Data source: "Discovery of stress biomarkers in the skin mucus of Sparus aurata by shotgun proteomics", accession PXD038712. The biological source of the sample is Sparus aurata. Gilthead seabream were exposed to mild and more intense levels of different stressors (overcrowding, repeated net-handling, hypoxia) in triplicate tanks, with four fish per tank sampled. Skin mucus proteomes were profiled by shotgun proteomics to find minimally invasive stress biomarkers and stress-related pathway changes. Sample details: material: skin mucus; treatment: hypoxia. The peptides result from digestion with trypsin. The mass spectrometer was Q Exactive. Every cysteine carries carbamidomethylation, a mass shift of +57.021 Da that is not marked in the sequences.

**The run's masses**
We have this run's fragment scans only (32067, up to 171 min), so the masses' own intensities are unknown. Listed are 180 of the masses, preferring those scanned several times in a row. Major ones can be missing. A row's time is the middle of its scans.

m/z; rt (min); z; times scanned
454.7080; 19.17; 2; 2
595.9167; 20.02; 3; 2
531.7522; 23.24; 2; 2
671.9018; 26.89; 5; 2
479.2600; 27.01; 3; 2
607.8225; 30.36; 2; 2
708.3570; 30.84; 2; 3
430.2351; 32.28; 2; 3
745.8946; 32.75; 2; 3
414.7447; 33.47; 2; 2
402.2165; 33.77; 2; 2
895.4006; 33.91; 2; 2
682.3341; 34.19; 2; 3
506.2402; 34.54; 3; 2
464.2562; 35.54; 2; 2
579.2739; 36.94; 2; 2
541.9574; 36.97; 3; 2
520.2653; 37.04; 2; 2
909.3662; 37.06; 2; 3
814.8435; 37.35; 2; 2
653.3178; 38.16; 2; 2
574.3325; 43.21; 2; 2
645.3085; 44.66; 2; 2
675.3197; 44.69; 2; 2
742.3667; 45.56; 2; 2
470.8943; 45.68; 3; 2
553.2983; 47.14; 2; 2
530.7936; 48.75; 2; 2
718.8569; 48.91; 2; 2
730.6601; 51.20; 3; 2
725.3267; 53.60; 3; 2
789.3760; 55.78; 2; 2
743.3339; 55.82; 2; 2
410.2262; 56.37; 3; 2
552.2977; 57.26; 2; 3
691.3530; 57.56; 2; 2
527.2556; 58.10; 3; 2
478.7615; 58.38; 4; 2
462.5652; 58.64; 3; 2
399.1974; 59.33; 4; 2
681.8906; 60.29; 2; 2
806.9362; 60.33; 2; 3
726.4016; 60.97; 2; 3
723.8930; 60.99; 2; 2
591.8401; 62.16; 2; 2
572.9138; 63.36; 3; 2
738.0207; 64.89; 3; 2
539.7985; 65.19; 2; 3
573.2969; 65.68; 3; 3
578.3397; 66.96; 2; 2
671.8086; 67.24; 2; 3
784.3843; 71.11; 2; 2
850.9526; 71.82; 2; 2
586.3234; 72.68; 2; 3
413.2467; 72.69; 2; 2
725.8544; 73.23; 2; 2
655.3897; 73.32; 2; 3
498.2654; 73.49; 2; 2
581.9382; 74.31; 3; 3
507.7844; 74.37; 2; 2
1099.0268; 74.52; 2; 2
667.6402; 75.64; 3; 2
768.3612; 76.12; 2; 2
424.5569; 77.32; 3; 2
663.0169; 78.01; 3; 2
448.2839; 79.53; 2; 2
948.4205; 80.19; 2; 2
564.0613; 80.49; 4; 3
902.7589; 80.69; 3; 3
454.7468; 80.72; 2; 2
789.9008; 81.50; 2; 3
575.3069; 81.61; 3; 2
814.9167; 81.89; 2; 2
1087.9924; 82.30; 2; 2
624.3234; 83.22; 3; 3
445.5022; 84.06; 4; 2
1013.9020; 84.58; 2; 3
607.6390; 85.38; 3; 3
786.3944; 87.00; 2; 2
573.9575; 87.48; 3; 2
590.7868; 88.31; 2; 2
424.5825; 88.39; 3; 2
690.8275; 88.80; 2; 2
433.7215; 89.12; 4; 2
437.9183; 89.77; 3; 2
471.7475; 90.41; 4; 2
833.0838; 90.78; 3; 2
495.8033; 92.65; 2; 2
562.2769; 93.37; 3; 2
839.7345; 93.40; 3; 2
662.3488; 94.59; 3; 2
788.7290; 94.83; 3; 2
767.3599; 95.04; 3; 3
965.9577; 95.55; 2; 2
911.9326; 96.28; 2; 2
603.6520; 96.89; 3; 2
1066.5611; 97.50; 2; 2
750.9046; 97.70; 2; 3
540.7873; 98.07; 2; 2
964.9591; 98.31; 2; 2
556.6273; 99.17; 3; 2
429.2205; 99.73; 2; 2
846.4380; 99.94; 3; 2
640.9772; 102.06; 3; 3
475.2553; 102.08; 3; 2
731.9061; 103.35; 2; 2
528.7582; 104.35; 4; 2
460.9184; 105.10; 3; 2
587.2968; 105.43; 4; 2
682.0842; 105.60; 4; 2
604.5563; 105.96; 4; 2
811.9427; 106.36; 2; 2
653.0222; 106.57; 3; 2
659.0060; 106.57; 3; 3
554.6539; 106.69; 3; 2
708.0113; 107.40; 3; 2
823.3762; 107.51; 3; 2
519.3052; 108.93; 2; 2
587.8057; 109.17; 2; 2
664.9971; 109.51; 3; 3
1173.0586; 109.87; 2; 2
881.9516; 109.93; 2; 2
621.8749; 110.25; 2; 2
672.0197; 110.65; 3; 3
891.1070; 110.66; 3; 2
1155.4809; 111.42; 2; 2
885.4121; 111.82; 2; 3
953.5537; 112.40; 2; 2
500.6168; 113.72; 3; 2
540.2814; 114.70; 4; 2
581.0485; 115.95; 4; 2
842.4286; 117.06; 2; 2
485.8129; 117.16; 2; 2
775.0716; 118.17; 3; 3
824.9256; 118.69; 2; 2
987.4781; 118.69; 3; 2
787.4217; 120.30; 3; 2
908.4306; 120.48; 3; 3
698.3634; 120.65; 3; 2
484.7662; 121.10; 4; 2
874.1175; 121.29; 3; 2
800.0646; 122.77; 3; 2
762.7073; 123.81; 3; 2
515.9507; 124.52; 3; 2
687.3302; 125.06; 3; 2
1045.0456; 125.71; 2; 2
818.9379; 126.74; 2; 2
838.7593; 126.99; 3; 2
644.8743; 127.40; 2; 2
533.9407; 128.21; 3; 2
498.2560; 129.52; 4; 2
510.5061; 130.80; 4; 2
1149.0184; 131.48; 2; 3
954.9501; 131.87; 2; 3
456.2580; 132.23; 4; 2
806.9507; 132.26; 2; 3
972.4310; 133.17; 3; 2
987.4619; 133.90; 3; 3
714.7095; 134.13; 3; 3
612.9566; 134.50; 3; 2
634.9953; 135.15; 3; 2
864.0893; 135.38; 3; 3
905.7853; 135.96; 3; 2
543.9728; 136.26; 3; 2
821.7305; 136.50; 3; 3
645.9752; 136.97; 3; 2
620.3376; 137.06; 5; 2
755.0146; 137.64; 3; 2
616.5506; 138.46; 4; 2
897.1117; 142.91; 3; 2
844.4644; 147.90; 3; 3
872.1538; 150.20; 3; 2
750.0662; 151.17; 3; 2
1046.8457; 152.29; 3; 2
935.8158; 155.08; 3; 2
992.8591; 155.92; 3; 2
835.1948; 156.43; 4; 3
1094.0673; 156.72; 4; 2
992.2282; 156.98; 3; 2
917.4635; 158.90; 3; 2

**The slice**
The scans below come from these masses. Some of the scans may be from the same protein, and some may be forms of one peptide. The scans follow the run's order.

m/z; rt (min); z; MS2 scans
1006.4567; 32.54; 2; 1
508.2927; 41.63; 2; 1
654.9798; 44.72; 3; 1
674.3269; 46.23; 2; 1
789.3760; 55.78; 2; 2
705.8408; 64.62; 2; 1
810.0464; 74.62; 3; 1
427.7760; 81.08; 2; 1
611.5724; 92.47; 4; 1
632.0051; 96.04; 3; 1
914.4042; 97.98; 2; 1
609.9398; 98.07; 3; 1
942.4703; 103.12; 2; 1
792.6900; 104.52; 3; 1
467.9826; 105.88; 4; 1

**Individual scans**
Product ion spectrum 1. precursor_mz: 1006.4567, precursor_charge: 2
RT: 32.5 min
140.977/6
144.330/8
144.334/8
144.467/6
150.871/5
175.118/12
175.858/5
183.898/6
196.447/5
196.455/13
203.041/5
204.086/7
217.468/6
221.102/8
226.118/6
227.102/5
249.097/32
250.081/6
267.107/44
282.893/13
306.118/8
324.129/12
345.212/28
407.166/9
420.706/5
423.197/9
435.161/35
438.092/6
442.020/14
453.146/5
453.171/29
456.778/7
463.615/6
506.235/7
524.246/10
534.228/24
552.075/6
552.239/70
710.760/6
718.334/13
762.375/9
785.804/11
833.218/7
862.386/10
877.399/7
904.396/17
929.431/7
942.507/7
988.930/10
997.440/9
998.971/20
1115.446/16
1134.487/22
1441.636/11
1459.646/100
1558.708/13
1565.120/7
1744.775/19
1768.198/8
Rank 1: EHGEVPEVTEGEGNSDPTK via the M+1 peak
Conf.: 90%
From: Golgin A4 (GOLGA4, A0A671YR02)
Assigned peaks:
y3: 345.212
y7: 718.334
y9: 904.396
y11: 1134.487
y14: 1459.646
y15: 1558.708
y17: 1744.775
b2: 267.107
b3: 324.129
b4: 453.171
b5: 552.239
b8: 877.399
y14-H2O: 1441.636
b2-H2O: 249.097
b3-H2O: 306.118
b4-H2O: 435.161
b5-H2O: 534.228
a5: 524.246
internal-PE: 227.102
internal-HGEV: 423.197

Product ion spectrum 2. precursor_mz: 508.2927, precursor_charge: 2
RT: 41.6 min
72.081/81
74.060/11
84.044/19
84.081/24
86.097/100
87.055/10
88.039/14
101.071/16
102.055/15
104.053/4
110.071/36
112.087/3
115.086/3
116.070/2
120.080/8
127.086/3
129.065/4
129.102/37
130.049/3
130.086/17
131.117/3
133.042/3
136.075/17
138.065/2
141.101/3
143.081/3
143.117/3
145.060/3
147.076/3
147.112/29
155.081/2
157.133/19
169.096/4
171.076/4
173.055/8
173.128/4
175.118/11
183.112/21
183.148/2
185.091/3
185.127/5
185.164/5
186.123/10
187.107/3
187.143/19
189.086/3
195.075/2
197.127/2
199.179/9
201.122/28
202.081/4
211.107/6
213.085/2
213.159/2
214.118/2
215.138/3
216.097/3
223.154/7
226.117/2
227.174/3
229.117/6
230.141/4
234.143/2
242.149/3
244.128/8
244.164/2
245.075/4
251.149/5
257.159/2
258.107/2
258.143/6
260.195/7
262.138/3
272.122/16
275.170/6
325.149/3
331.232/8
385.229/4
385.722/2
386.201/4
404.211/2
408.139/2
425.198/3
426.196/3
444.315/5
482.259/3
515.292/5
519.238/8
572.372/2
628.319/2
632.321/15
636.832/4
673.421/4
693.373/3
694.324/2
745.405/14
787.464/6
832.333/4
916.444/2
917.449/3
Rank 1: EVNTQLALK
Conf.: 99%
From: Golgin A4 (GOLGA4, A0A671YR02)
Assigned peaks:
y1: 147.112
y2: 260.195
y3: 331.232
y4: 444.315
y5: 572.372
y6: 673.421
y7: 787.464
b2: 229.117
y1-H2O: 129.102
y1-NH3: 130.086
y7-H2O++: 385.229
y7-NH3++: 385.722
b2-H2O: 211.107
b3-H2O: 325.149
b4-H2O: 426.196
a1: 102.055
a2: 201.122
imm V: 72.081
imm T: 74.060
imm E-H2O: 84.044
imm K-NH3: 84.081
imm L/I: 86.097
imm N: 87.055
imm Q: 101.071
Probably mixed in: DGVILDEQK [z=2] - b2 173.055, b3 272.122, y2 275.170, y3 404.211, y4 519.238, y5 632.321, y6 745.405

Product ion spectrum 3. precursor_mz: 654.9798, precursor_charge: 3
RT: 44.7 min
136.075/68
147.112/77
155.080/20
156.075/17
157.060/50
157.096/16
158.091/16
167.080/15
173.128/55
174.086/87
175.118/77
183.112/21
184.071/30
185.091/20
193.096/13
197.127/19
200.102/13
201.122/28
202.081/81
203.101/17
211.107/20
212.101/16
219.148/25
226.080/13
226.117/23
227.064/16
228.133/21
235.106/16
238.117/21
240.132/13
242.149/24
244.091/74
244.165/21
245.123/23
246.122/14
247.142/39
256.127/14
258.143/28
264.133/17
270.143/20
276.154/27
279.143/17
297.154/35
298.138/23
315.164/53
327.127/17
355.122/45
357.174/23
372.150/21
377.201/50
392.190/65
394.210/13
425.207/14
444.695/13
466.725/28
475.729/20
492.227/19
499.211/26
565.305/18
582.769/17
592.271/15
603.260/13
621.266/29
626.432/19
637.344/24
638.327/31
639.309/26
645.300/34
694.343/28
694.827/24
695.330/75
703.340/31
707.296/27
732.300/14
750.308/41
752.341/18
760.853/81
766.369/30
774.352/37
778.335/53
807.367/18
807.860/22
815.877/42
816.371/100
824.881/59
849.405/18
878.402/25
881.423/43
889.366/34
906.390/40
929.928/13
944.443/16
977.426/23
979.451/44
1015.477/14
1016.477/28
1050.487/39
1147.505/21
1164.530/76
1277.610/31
Rank 1: NSLQDQLNATKEEDTEK
Conf.: 99%
From: Golgin A4 (GOLGA4, A0A671YR02)
Assigned peaks:
y1: 147.112
y2: 276.154
y3: 377.201
y4: 492.227
y5: 621.266
y6: 750.308
y7: 878.402
y8: 979.451
y9: 1050.487
y10: 1164.530
y10++: 582.769
y11: 1277.610
y11++: 639.309
y12++: 703.340
y13++: 760.853
y14++: 824.881
y15++: 881.423
b2: 202.081
b3: 315.164
y2-H2O: 258.143
y5-H2O: 603.260
y6-H2O: 732.300
y10-NH3: 1147.505
y12-NH3++: 694.827
y13-NH3++: 752.341
y14-H2O++: 815.877
y14-NH3++: 816.371
b2-H2O: 184.071
b3-H2O: 297.154
b3-NH3: 298.138
b4-H2O: 425.207
a2: 174.086
internal-SL-CO: 173.128
internal-SL-H2O: 183.112
internal-SL: 201.122
internal-LN: 228.133
internal-LQ: 242.149
internal-QD: 244.091
internal-LQD: 357.174
internal-QDQ: 372.150

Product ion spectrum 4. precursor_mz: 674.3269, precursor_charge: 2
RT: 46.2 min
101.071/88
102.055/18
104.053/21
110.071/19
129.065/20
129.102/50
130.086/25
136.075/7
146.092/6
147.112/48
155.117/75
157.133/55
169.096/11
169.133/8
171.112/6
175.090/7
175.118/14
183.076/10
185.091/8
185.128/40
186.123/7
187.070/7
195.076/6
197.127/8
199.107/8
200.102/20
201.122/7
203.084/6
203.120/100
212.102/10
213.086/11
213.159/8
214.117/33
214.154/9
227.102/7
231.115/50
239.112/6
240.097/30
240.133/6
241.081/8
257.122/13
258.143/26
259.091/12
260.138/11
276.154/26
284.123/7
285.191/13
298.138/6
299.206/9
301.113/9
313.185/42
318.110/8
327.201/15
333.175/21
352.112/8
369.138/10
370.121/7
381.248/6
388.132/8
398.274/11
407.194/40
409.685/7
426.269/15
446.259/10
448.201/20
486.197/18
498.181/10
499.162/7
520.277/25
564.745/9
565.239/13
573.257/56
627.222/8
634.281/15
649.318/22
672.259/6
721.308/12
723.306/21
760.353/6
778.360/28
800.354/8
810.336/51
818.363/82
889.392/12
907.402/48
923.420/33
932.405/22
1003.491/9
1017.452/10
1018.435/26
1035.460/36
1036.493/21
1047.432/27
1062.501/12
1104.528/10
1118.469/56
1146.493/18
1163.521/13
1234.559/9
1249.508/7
Rank 1: LAQQEEELMEK
Conf.: 99%
From: Golgin A4 (GOLGA4, A0A671YR02)
Assigned peaks:
y1: 147.112
y2: 276.154
y3: 407.194
y4: 520.277
y5: 649.318
y6: 778.360
y7: 907.402
y8: 1035.460
y9: 1163.521
y10: 1234.559
b2: 185.128
b3: 313.185
y1-H2O: 129.102
y1-NH3: 130.086
y2-H2O: 258.143
y6-H2O: 760.353
y7-H2O: 889.392
y8-H2O: 1017.452
y8-NH3: 1018.435
y9-NH3: 1146.493
y9-H2O++: 573.257
a2: 157.133
a3: 285.191
internal-EEE-H2O: 370.121
internal-EEE: 388.132
imm Q: 101.071
imm E: 102.055
imm M: 104.053
Probably mixed in: VMADNPSWDGEK [z=2] - b2 231.115, y3 333.175, y4 448.201, y5 634.281, y6 721.308, y7 818.363, y8 932.405, y9 1047.432, y10 1118.469, y11 1249.508

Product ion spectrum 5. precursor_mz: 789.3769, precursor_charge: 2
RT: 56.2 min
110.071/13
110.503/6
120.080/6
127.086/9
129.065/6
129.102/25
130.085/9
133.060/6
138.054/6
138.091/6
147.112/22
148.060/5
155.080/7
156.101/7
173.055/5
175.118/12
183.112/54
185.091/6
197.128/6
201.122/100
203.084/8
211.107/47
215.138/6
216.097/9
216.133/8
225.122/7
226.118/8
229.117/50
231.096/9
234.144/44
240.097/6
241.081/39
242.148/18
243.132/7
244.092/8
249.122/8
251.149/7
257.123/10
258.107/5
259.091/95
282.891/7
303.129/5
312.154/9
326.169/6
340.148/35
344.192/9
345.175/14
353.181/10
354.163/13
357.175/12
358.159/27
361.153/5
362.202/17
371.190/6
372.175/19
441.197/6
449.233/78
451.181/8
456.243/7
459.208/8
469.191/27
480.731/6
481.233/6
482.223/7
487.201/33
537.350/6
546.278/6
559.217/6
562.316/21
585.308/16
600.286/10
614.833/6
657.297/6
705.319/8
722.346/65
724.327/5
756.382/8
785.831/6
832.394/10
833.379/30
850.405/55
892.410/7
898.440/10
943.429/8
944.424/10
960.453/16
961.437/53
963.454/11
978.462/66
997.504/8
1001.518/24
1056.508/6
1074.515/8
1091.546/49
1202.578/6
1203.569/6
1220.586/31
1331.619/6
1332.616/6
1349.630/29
Rank 1: EVEELQQCLSQSK
Conf.: 99%
From: Golgin A4 (GOLGA4, A0A671YR02)
Assigned peaks:
y1: 147.112
y2: 234.144
y3: 362.202
y4: 449.233
y5: 562.316
y6: 722.346
y7: 850.405
y8: 978.462
y9: 1091.546
y9++: 546.278
y10: 1220.586
y11: 1349.630
b2: 229.117
b3: 358.159
b4: 487.201
b5: 600.286
y1-H2O: 129.102
y1-NH3: 130.085
y2-H2O: 216.133
y3-H2O: 344.192
y3-NH3: 345.175
y6-NH3: 705.319
y7-H2O: 832.394
y7-NH3: 833.379
y8-H2O: 960.453
y8-NH3: 961.437
y8-H2O++: 480.731
y9-NH3: 1074.515
y10-H2O: 1202.578
y10-NH3: 1203.569
y11-H2O: 1331.619
b2-H2O: 211.107
b3-H2O: 340.148
b4-H2O: 469.191
a2: 201.122
a4: 459.208
internal-EL-CO: 215.138
internal-SQ: 216.097
internal-EL-H2O: 225.122
internal-EE-CO: 231.096
internal-EE-H2O: 241.081
internal-LQ: 242.148
internal-EL: 243.132
internal-QQ: 257.123
internal-EE: 259.091
internal-SQS: 303.129
internal-ELQ-H2O: 353.181
internal-EEL-H2O: 354.163
internal-CLS: 361.153
internal-ELQ: 371.190
internal-EEL: 372.175
y8-H2O++ isotope: 481.233
y11-H2O isotope: 1332.616

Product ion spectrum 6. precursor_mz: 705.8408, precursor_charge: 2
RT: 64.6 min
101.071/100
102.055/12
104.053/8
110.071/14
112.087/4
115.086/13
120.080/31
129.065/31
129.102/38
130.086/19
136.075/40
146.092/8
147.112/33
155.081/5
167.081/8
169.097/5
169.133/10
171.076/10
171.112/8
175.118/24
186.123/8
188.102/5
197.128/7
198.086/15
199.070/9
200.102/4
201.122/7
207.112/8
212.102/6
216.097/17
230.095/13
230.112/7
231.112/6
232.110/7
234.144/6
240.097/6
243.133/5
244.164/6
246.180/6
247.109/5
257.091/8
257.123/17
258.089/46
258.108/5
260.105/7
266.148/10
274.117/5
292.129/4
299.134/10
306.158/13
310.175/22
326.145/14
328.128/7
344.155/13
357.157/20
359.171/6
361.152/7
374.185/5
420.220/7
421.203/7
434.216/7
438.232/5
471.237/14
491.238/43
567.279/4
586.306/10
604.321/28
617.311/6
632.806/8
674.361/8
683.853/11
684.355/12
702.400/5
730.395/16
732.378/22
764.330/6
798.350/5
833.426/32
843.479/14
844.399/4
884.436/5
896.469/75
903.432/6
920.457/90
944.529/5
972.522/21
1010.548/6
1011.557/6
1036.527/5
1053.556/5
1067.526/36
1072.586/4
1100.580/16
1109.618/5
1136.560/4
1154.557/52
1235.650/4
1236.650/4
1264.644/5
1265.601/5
Rank 1: GAQSFSTQLGQMR
Conf.: 99%
From: Cytosolic 5'-nucleotidase 1B-like (LOC115586106, A0A671YJJ7)
Assigned peaks:
y1: 175.118
y2: 306.158
y3: 434.216
y4: 491.238
y5: 604.321
y6: 732.378
y7: 833.426
y9: 1067.526
y10: 1154.557
b2: 129.065
b3: 257.123
b4: 344.155
y11-H2O++: 632.806
b3-NH3: 240.097
b4-H2O: 326.145
a2: 101.071
internal-LG: 171.112
internal-QS-CO: 188.102
internal-QS-H2O: 198.086
internal-AQ: 200.102
internal-TQ-H2O: 212.102
internal-QS: 216.097
internal-TQ: 230.112
internal-QM-CO: 232.110
internal-QM: 260.105
imm M: 104.053
imm R-NH3: 112.087
imm F: 120.080

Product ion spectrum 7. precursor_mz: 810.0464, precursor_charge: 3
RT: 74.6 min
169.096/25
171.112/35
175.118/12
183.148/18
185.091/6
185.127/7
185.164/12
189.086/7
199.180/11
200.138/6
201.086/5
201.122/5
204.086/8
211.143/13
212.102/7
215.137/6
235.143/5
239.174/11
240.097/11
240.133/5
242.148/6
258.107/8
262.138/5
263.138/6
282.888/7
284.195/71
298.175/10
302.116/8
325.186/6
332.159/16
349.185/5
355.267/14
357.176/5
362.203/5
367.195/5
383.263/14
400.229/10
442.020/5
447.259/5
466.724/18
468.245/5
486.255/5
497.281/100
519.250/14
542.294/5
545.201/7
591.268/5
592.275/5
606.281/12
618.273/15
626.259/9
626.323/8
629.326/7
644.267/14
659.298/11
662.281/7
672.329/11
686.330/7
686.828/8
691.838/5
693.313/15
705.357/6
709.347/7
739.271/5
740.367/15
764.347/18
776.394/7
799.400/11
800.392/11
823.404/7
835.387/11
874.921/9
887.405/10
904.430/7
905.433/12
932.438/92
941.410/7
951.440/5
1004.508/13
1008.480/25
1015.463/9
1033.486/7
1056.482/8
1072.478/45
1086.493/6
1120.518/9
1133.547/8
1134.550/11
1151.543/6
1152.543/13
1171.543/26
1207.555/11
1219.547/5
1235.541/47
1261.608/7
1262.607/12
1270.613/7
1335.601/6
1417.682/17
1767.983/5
Rank 1: STMSSSVPAYPLSSTPAASSGGSGGGK
Conf.: 90%
From: Nuclear pore complex protein Nup153 (ptdss1b, A0A671U210)
Assigned peaks:
y7: 519.250
y8: 606.281
y9: 693.313
y10: 764.347
y11: 835.387
y12: 932.438
y12++: 466.724
y13: 1033.486
y14: 1120.518
y15: 1207.555
y17: 1417.682
y17++: 709.347
y20++: 874.921
b2: 189.086
b3-H2O: 302.116
b7-H2O: 662.281
internal-PAA: 240.133
internal-PLS: 298.175
internal-PAY: 332.159
internal-STPA: 357.176
internal-PLSST: 486.255
internal-PAYPL: 542.294
internal-PAYPLS: 629.326

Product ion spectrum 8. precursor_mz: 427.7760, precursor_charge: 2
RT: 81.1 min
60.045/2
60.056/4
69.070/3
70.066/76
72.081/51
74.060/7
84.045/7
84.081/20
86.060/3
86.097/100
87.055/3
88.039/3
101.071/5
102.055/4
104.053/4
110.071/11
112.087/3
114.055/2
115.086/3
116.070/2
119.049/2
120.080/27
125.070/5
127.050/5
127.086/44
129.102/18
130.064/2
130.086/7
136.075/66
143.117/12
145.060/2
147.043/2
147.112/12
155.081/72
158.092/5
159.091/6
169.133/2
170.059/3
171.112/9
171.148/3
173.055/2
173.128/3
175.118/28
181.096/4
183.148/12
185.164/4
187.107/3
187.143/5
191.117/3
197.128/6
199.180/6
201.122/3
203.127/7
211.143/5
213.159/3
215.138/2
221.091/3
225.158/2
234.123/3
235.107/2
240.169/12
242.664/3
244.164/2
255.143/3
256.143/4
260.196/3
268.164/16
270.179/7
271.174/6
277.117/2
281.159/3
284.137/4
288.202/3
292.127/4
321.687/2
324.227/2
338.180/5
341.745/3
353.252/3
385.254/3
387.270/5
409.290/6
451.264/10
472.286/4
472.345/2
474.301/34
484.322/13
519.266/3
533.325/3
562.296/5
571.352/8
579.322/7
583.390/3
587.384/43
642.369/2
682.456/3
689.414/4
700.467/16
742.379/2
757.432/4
Rank 1: GPILSVLR
Conf.: 99%
From: Cytosolic 5'-nucleotidase 1B-like (LOC115586106, A0A671YJJ7)
Assigned peaks:
y1: 175.118
y2: 288.202
y3: 387.270
y4: 474.301
y5: 587.384
y6: 700.467
b2: 155.081
b3: 268.164
y1-NH3: 158.092
y2-NH3: 271.174
y6-H2O: 682.456
a2: 127.086
a3: 240.169
internal-LS-CO: 173.128
internal-PI-CO: 183.148
internal-VL-CO: 185.164
internal-SV: 187.107
internal-LS: 201.122
internal-PI: 211.143
internal-VL: 213.159
internal-PIL: 324.227
imm S: 60.045
imm P: 70.066
imm V: 72.081
imm L/I: 86.097
imm R-NH3: 112.087

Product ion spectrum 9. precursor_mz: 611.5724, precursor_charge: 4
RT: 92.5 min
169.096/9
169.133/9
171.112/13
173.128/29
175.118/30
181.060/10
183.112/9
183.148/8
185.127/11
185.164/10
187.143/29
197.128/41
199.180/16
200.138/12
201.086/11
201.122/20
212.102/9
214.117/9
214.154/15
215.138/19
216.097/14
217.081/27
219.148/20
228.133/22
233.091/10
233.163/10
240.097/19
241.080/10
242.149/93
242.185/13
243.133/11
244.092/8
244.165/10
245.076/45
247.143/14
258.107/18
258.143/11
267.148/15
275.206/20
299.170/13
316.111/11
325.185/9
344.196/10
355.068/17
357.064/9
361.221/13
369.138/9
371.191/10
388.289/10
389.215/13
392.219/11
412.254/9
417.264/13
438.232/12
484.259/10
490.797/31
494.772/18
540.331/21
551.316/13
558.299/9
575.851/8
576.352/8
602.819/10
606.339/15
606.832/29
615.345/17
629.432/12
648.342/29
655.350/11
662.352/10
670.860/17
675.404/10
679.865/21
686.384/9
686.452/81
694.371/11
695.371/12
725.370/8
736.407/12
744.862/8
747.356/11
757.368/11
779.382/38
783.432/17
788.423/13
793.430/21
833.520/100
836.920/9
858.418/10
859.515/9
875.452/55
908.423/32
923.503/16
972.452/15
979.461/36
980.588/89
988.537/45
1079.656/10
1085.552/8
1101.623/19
Rank 1: LKEEQETNLEQILSNERLEK
Conf.: 99%
From: Golgin A4 (GOLGA4, A0A671YR02)
Assigned peaks:
y6: 788.423
y7: 875.452
y7++: 438.232
y8: 988.537
y8++: 494.772
y9: 1101.623
y9++: 551.316
y10++: 615.345
y11++: 679.865
y12++: 736.407
y13++: 793.430
b2: 242.185
b6: 757.368
b7: 858.418
b8: 972.452
b9: 1085.552
y2-H2O: 258.143
y10-H2O++: 606.339
y10-NH3++: 606.832
y11-H2O++: 670.860

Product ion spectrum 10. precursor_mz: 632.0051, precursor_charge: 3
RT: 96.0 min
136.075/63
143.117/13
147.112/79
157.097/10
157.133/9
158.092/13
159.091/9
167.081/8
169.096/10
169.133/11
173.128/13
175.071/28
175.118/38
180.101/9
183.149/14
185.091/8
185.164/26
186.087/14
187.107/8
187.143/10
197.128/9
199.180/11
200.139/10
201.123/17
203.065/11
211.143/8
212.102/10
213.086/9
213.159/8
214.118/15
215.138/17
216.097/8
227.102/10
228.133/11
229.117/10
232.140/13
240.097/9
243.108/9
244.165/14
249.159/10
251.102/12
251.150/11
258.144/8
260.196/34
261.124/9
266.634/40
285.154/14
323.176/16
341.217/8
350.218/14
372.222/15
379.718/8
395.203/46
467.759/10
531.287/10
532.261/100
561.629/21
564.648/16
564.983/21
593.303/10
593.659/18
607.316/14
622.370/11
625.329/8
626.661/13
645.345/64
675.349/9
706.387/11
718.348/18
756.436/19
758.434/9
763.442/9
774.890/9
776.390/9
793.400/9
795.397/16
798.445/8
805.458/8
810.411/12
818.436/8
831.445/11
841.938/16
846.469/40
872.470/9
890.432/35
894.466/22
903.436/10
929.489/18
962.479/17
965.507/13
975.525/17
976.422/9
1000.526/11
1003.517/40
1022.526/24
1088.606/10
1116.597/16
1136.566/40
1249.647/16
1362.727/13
Rank 1: DSPLRPEVAGNLLHYGR
Conf.: 99%
From: CCZ1 homolog, vacuolar protein trafficking and biogenesis associated (CCZ1B, A0A671W4H1)
Assigned peaks:
y1: 175.118
y2: 232.140
y3: 395.203
y4: 532.261
y4++: 266.634
y5: 645.345
y5++: 323.176
y6: 758.434
y6++: 379.718
y7: 872.470
y8: 929.489
y9: 1000.526
y15++: 846.469
y15+++: 564.648
y16+++: 593.659
b2: 203.065
b5++: 285.154
b7: 795.397
b8: 894.466
b9: 965.507
b10: 1022.526
b11: 1136.566
b12: 1249.647
b12++: 625.329
b13: 1362.727
y1-NH3: 158.092
a2: 175.071
internal-SP-CO: 157.097
internal-SP-H2O: 167.081
internal-PL-CO: 183.149
internal-SP: 185.091
internal-NL-CO: 200.139
internal-EV-CO: 201.123
internal-PL: 211.143
internal-PE: 227.102
internal-NL: 228.133
internal-EV: 229.117
internal-AGN: 243.108
internal-LH: 251.150
internal-NLL: 341.217
imm Y: 136.075
y15+++ isotope: 564.983

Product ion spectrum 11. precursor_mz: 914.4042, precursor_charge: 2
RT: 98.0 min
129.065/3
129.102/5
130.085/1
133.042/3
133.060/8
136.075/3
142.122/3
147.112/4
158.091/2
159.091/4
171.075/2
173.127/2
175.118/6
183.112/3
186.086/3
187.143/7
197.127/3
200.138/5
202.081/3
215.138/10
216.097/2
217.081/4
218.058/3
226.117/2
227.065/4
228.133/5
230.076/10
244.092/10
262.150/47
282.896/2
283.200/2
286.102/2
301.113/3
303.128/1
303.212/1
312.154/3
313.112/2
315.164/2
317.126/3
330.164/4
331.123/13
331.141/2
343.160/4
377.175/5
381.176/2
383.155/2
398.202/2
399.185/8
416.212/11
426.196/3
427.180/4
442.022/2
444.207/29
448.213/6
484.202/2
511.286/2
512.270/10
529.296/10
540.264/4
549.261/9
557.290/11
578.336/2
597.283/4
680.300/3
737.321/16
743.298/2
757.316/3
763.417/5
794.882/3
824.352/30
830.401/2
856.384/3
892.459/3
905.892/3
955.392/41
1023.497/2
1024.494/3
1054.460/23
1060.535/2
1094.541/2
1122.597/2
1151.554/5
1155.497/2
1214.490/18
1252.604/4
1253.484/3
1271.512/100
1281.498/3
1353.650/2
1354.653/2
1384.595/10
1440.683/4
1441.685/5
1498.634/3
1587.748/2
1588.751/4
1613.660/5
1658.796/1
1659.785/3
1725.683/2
Rank 1: ITDNIGCVMSGMTADSR
Conf.: 99%
From: Proteasome subunit alpha type (LOC115573545, A0A671VIW7)
Assigned peaks:
y1: 175.118
y2: 262.150
y3: 377.175
y4: 448.213
y5: 549.261
y6: 680.300
y7: 737.321
y8: 824.352
y9: 955.392
y10: 1054.460
y11: 1214.490
y12: 1271.512
y13: 1384.595
y14: 1498.634
y15: 1613.660
b2: 215.138
b3: 330.164
b4: 444.207
b5: 557.290
y1-NH3: 158.091
b2-H2O: 197.127
b3-H2O: 312.154
b4-H2O: 426.196
b4-NH3: 427.180
b5-NH3: 540.264
b6-NH3: 597.283
b7-NH3: 757.316
b8-NH3: 856.384
a2: 187.143
a4: 416.212
a5: 529.296
precursor-NH3++: 905.892
internal-NI-CO: 200.138
internal-DN-CO: 202.081
internal-TD: 217.081
internal-GC: 218.058
internal-NI: 228.133
internal-DN: 230.076
internal-TDN-H2O: 313.112
internal-GCV: 317.126
internal-TDN: 331.123
internal-IGC: 331.141
internal-DNI: 343.160
imm C(cam): 133.042

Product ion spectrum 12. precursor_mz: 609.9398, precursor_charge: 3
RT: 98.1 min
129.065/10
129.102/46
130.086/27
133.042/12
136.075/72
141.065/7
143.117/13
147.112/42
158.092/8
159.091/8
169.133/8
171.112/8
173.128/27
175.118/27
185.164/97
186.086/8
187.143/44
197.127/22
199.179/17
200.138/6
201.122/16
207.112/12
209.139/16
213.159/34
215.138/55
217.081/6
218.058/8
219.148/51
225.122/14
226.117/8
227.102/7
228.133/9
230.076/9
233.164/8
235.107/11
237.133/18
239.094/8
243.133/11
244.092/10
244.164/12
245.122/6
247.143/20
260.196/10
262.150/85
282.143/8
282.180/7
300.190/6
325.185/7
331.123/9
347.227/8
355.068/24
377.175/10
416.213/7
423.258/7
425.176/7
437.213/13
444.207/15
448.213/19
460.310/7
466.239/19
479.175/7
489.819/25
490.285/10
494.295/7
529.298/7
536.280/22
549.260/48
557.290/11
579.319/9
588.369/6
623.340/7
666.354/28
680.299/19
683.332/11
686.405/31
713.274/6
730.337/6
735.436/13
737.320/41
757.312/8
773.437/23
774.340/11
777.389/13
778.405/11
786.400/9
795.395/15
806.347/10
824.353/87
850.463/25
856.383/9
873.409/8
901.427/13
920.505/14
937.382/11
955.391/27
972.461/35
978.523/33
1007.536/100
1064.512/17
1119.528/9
Same neutral mass as scan 11, at another charge and at about the same time. Shared peaks include that scan's y2, y3, y4, y5, y6, y7, y8 and y9.
Rank 1: ITDNIGCVMSGMTADSR
Conf.: 99%
From: Proteasome subunit alpha type (LOC115573545, A0A671VIW7)
Assigned peaks:
y1: 175.118
y2: 262.150
y3: 377.175
y4: 448.213
y5: 549.260
y6: 680.299
y7: 737.320
y8: 824.353
y9: 955.391
b2: 215.138
b4: 444.207
b5: 557.290
b7: 774.340
b8: 873.409
y1-NH3: 158.092
y2-NH3: 245.122
y8-H2O: 806.347
y9-H2O: 937.382
b2-H2O: 197.127
b7-NH3: 757.312
b8-NH3: 856.383
a2: 187.143
a4: 416.213
a5: 529.298
internal-TDN: 331.123
imm C(cam): 133.042
Probably mixed in: VISFSPVTELK [z=2] - y1 147.112, b2 213.159, y2 260.196, b3 300.190, y4 490.285, y6 686.405, y7 773.437, y8 920.505, y9 1007.536

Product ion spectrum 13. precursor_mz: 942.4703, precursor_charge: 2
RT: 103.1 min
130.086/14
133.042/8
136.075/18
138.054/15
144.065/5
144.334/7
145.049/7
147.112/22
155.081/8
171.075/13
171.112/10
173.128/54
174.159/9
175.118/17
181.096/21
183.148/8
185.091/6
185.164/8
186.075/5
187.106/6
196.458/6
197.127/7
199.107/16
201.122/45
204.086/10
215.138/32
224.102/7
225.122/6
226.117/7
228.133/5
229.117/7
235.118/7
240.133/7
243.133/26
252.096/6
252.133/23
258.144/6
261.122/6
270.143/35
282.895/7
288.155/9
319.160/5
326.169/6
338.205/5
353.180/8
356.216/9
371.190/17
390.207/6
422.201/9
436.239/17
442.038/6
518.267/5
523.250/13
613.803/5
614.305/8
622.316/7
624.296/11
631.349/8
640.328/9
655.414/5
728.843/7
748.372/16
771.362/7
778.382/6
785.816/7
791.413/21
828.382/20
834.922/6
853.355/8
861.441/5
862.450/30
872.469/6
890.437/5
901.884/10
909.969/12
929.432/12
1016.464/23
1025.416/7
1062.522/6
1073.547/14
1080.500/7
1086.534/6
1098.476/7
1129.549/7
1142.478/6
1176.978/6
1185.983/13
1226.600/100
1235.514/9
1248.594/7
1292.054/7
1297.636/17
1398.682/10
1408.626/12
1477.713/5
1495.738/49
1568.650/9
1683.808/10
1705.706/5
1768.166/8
Rank 1: TVSTPTAPISTGFTGFGDK
Conf.: 99%
From: Nuclear pore complex protein Nup153 (ptdss1b, A0A671U210)
Assigned peaks:
y1: 147.112
y3: 319.160
y5: 523.250
y6: 624.296
y7: 771.362
y8: 828.382
y9: 929.432
y10: 1016.464
y11: 1129.549
y12: 1226.600
y12++: 613.803
y13: 1297.636
y14: 1398.682
y15: 1495.738
y15++: 748.372
y17: 1683.808
b2: 201.122
b3: 288.155
y1-NH3: 130.086
y15-H2O: 1477.713
b3-H2O: 270.143
b4-H2O: 371.190
b7-H2O: 640.328
a2: 173.128
internal-TP-CO: 171.112
internal-TP-H2O: 181.096
internal-VS: 187.106
internal-TP: 199.107

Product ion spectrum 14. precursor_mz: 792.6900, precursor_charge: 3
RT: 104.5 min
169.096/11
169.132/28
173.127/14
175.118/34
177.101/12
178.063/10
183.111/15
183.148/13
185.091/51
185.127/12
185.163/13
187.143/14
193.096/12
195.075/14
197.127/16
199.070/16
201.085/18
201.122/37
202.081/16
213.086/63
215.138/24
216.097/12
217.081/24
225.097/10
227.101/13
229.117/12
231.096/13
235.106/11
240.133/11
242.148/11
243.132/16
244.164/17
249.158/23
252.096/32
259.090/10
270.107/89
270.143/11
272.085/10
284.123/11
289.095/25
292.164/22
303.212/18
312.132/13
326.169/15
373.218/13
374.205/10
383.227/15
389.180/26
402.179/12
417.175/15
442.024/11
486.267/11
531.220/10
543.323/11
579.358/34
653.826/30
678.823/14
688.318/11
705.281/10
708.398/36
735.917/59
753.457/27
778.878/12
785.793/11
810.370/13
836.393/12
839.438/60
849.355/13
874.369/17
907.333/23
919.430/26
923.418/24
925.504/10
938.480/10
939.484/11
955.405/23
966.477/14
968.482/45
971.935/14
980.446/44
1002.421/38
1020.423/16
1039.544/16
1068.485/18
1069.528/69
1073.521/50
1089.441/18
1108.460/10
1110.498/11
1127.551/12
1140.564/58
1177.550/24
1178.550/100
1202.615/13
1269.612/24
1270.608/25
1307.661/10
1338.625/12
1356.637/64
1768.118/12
Rank 1: DPGFNSSDSLSEATEMEYLRK
Conf.: 99%
From: Golgin A4 (GOLGA4, A0A671YR02)
Assigned peaks:
y2: 303.212
y4: 579.358
y5: 708.398
y6: 839.438
y7: 968.482
y8: 1069.528
y9: 1140.564
y10: 1269.612
y11: 1356.637
y11++: 678.823
y13++: 778.878
y14++: 836.393
y16++: 923.418
y17++: 980.446
b2: 213.086
b3: 270.107
b4: 417.175
b5: 531.220
b7: 705.281
b9: 907.333
b10: 1020.423
y11-H2O: 1338.625
y17-NH3++: 971.935
b2-H2O: 195.075
b3-H2O: 252.096
b11-H2O: 1089.441
a2: 185.091
a4: 389.180
internal-SL-CO: 173.127
internal-SL-H2O: 183.111
internal-SE-H2O: 199.070
internal-EA: 201.085
internal-SL: 201.122
internal-NS: 202.081
internal-SE: 217.081
internal-TE: 231.096
y10 isotope: 1270.608
Probably mixed in: GYYYNGDPLGLPTR [z=2] - y1 175.118, y3 373.218, y5 543.323, y7 753.457, y9 925.504, y10 1039.544, y11 1202.615

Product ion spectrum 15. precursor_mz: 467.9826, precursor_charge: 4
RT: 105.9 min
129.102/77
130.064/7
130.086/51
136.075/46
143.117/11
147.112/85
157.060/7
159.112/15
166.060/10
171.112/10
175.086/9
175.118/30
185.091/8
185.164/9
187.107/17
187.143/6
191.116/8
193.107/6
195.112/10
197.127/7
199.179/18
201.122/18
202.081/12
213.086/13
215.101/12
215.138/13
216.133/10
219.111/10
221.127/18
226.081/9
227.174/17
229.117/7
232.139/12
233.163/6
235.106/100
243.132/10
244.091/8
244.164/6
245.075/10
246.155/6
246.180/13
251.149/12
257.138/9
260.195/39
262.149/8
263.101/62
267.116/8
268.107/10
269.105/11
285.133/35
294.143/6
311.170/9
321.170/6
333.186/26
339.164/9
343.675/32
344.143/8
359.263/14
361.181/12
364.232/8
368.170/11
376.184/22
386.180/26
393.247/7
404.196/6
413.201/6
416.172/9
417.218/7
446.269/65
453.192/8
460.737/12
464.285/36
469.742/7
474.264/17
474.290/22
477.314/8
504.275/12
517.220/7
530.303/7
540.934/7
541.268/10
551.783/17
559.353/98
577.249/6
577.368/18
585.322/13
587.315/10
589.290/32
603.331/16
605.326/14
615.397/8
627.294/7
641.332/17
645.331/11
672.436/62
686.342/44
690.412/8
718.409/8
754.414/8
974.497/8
Rank 1: TFHMYSKEELEDVIK
Conf.: 99%
From: Proteasome subunit alpha type (PSMA5, A0A2R2YUM3)
Assigned peaks:
y1: 147.112
y2: 260.195
y3: 359.263
y4: 474.290
y5: 603.331
y8: 974.497
y13+++: 540.934
b3: 386.180
b4: 517.220
b9++: 577.249
y1-H2O: 129.102
y1-NH3: 130.086
y5-H2O: 585.322
b3-H2O: 368.170
a2: 221.127
internal-EDV: 344.143
internal-FHM: 416.172
imm Y: 136.075
y13+++ isotope: 541.268
Probably mixed in: KIEFSLPDLEGR [z=3] - y1 175.118, y2 232.139, y3 361.181, y4 474.264, y5 589.290, b5 605.326, y6 686.342, b6 718.409

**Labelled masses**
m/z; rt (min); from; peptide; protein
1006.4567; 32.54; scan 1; EHGEVPEVTEGEGNSDPTK via the M+1 peak; GOLGA4
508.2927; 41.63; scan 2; EVNTQLALK; GOLGA4
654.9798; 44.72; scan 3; NSLQDQLNATKEEDTEK; GOLGA4
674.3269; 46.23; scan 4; LAQQEEELMEK; GOLGA4
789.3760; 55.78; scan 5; EVEELQQCLSQSK; GOLGA4
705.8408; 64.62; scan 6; GAQSFSTQLGQMR; Cytosolic 5'-nucleotidase 1B-like (A0A671YJJ7)
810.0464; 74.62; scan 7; STMSSSVPAYPLSSTPAASSGGSGGGK; ptdss1b
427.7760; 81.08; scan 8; GPILSVLR; Cytosolic 5'-nucleotidase 1B-like (A0A671YJJ7)
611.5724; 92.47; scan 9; LKEEQETNLEQILSNERLEK; GOLGA4
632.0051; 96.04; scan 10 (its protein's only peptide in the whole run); DSPLRPEVAGNLLHYGR; CCZ1B (rests on one peptide)
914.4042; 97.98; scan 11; ITDNIGCVMSGMTADSR; Proteasome subunit alpha type (A0A671VIW7)
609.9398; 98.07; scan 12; ITDNIGCVMSGMTADSR; Proteasome subunit alpha type (A0A671VIW7)
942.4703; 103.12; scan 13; TVSTPTAPISTGFTGFGDK; ptdss1b
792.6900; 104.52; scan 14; DPGFNSSDSLSEATEMEYLRK; GOLGA4
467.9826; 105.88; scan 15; TFHMYSKEELEDVIK; PSMA5

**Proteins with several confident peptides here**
- Scans 1, 2, 3, 4, 5, 9 and 14: 7 peptides of Golgin A4 (GOLGA4, A0A671YR02). These scans cover residues 325-343, 837-849, 1063-1073, 1163-1179, 1623-1642, 1828-1836 and 1979-1999 of its 2044 residues.
- Scans 6 and 8: 2 peptides of Cytosolic 5'-nucleotidase 1B-like (LOC115586106, A0A671YJJ7). These scans cover residues 178-190 and 240-247 of its 261 residues.
- Scans 7 and 13: 2 peptides of Nuclear pore complex protein Nup153 (ptdss1b, A0A671U210). These scans cover residues 435-461 and 799-817 of its 1557 residues.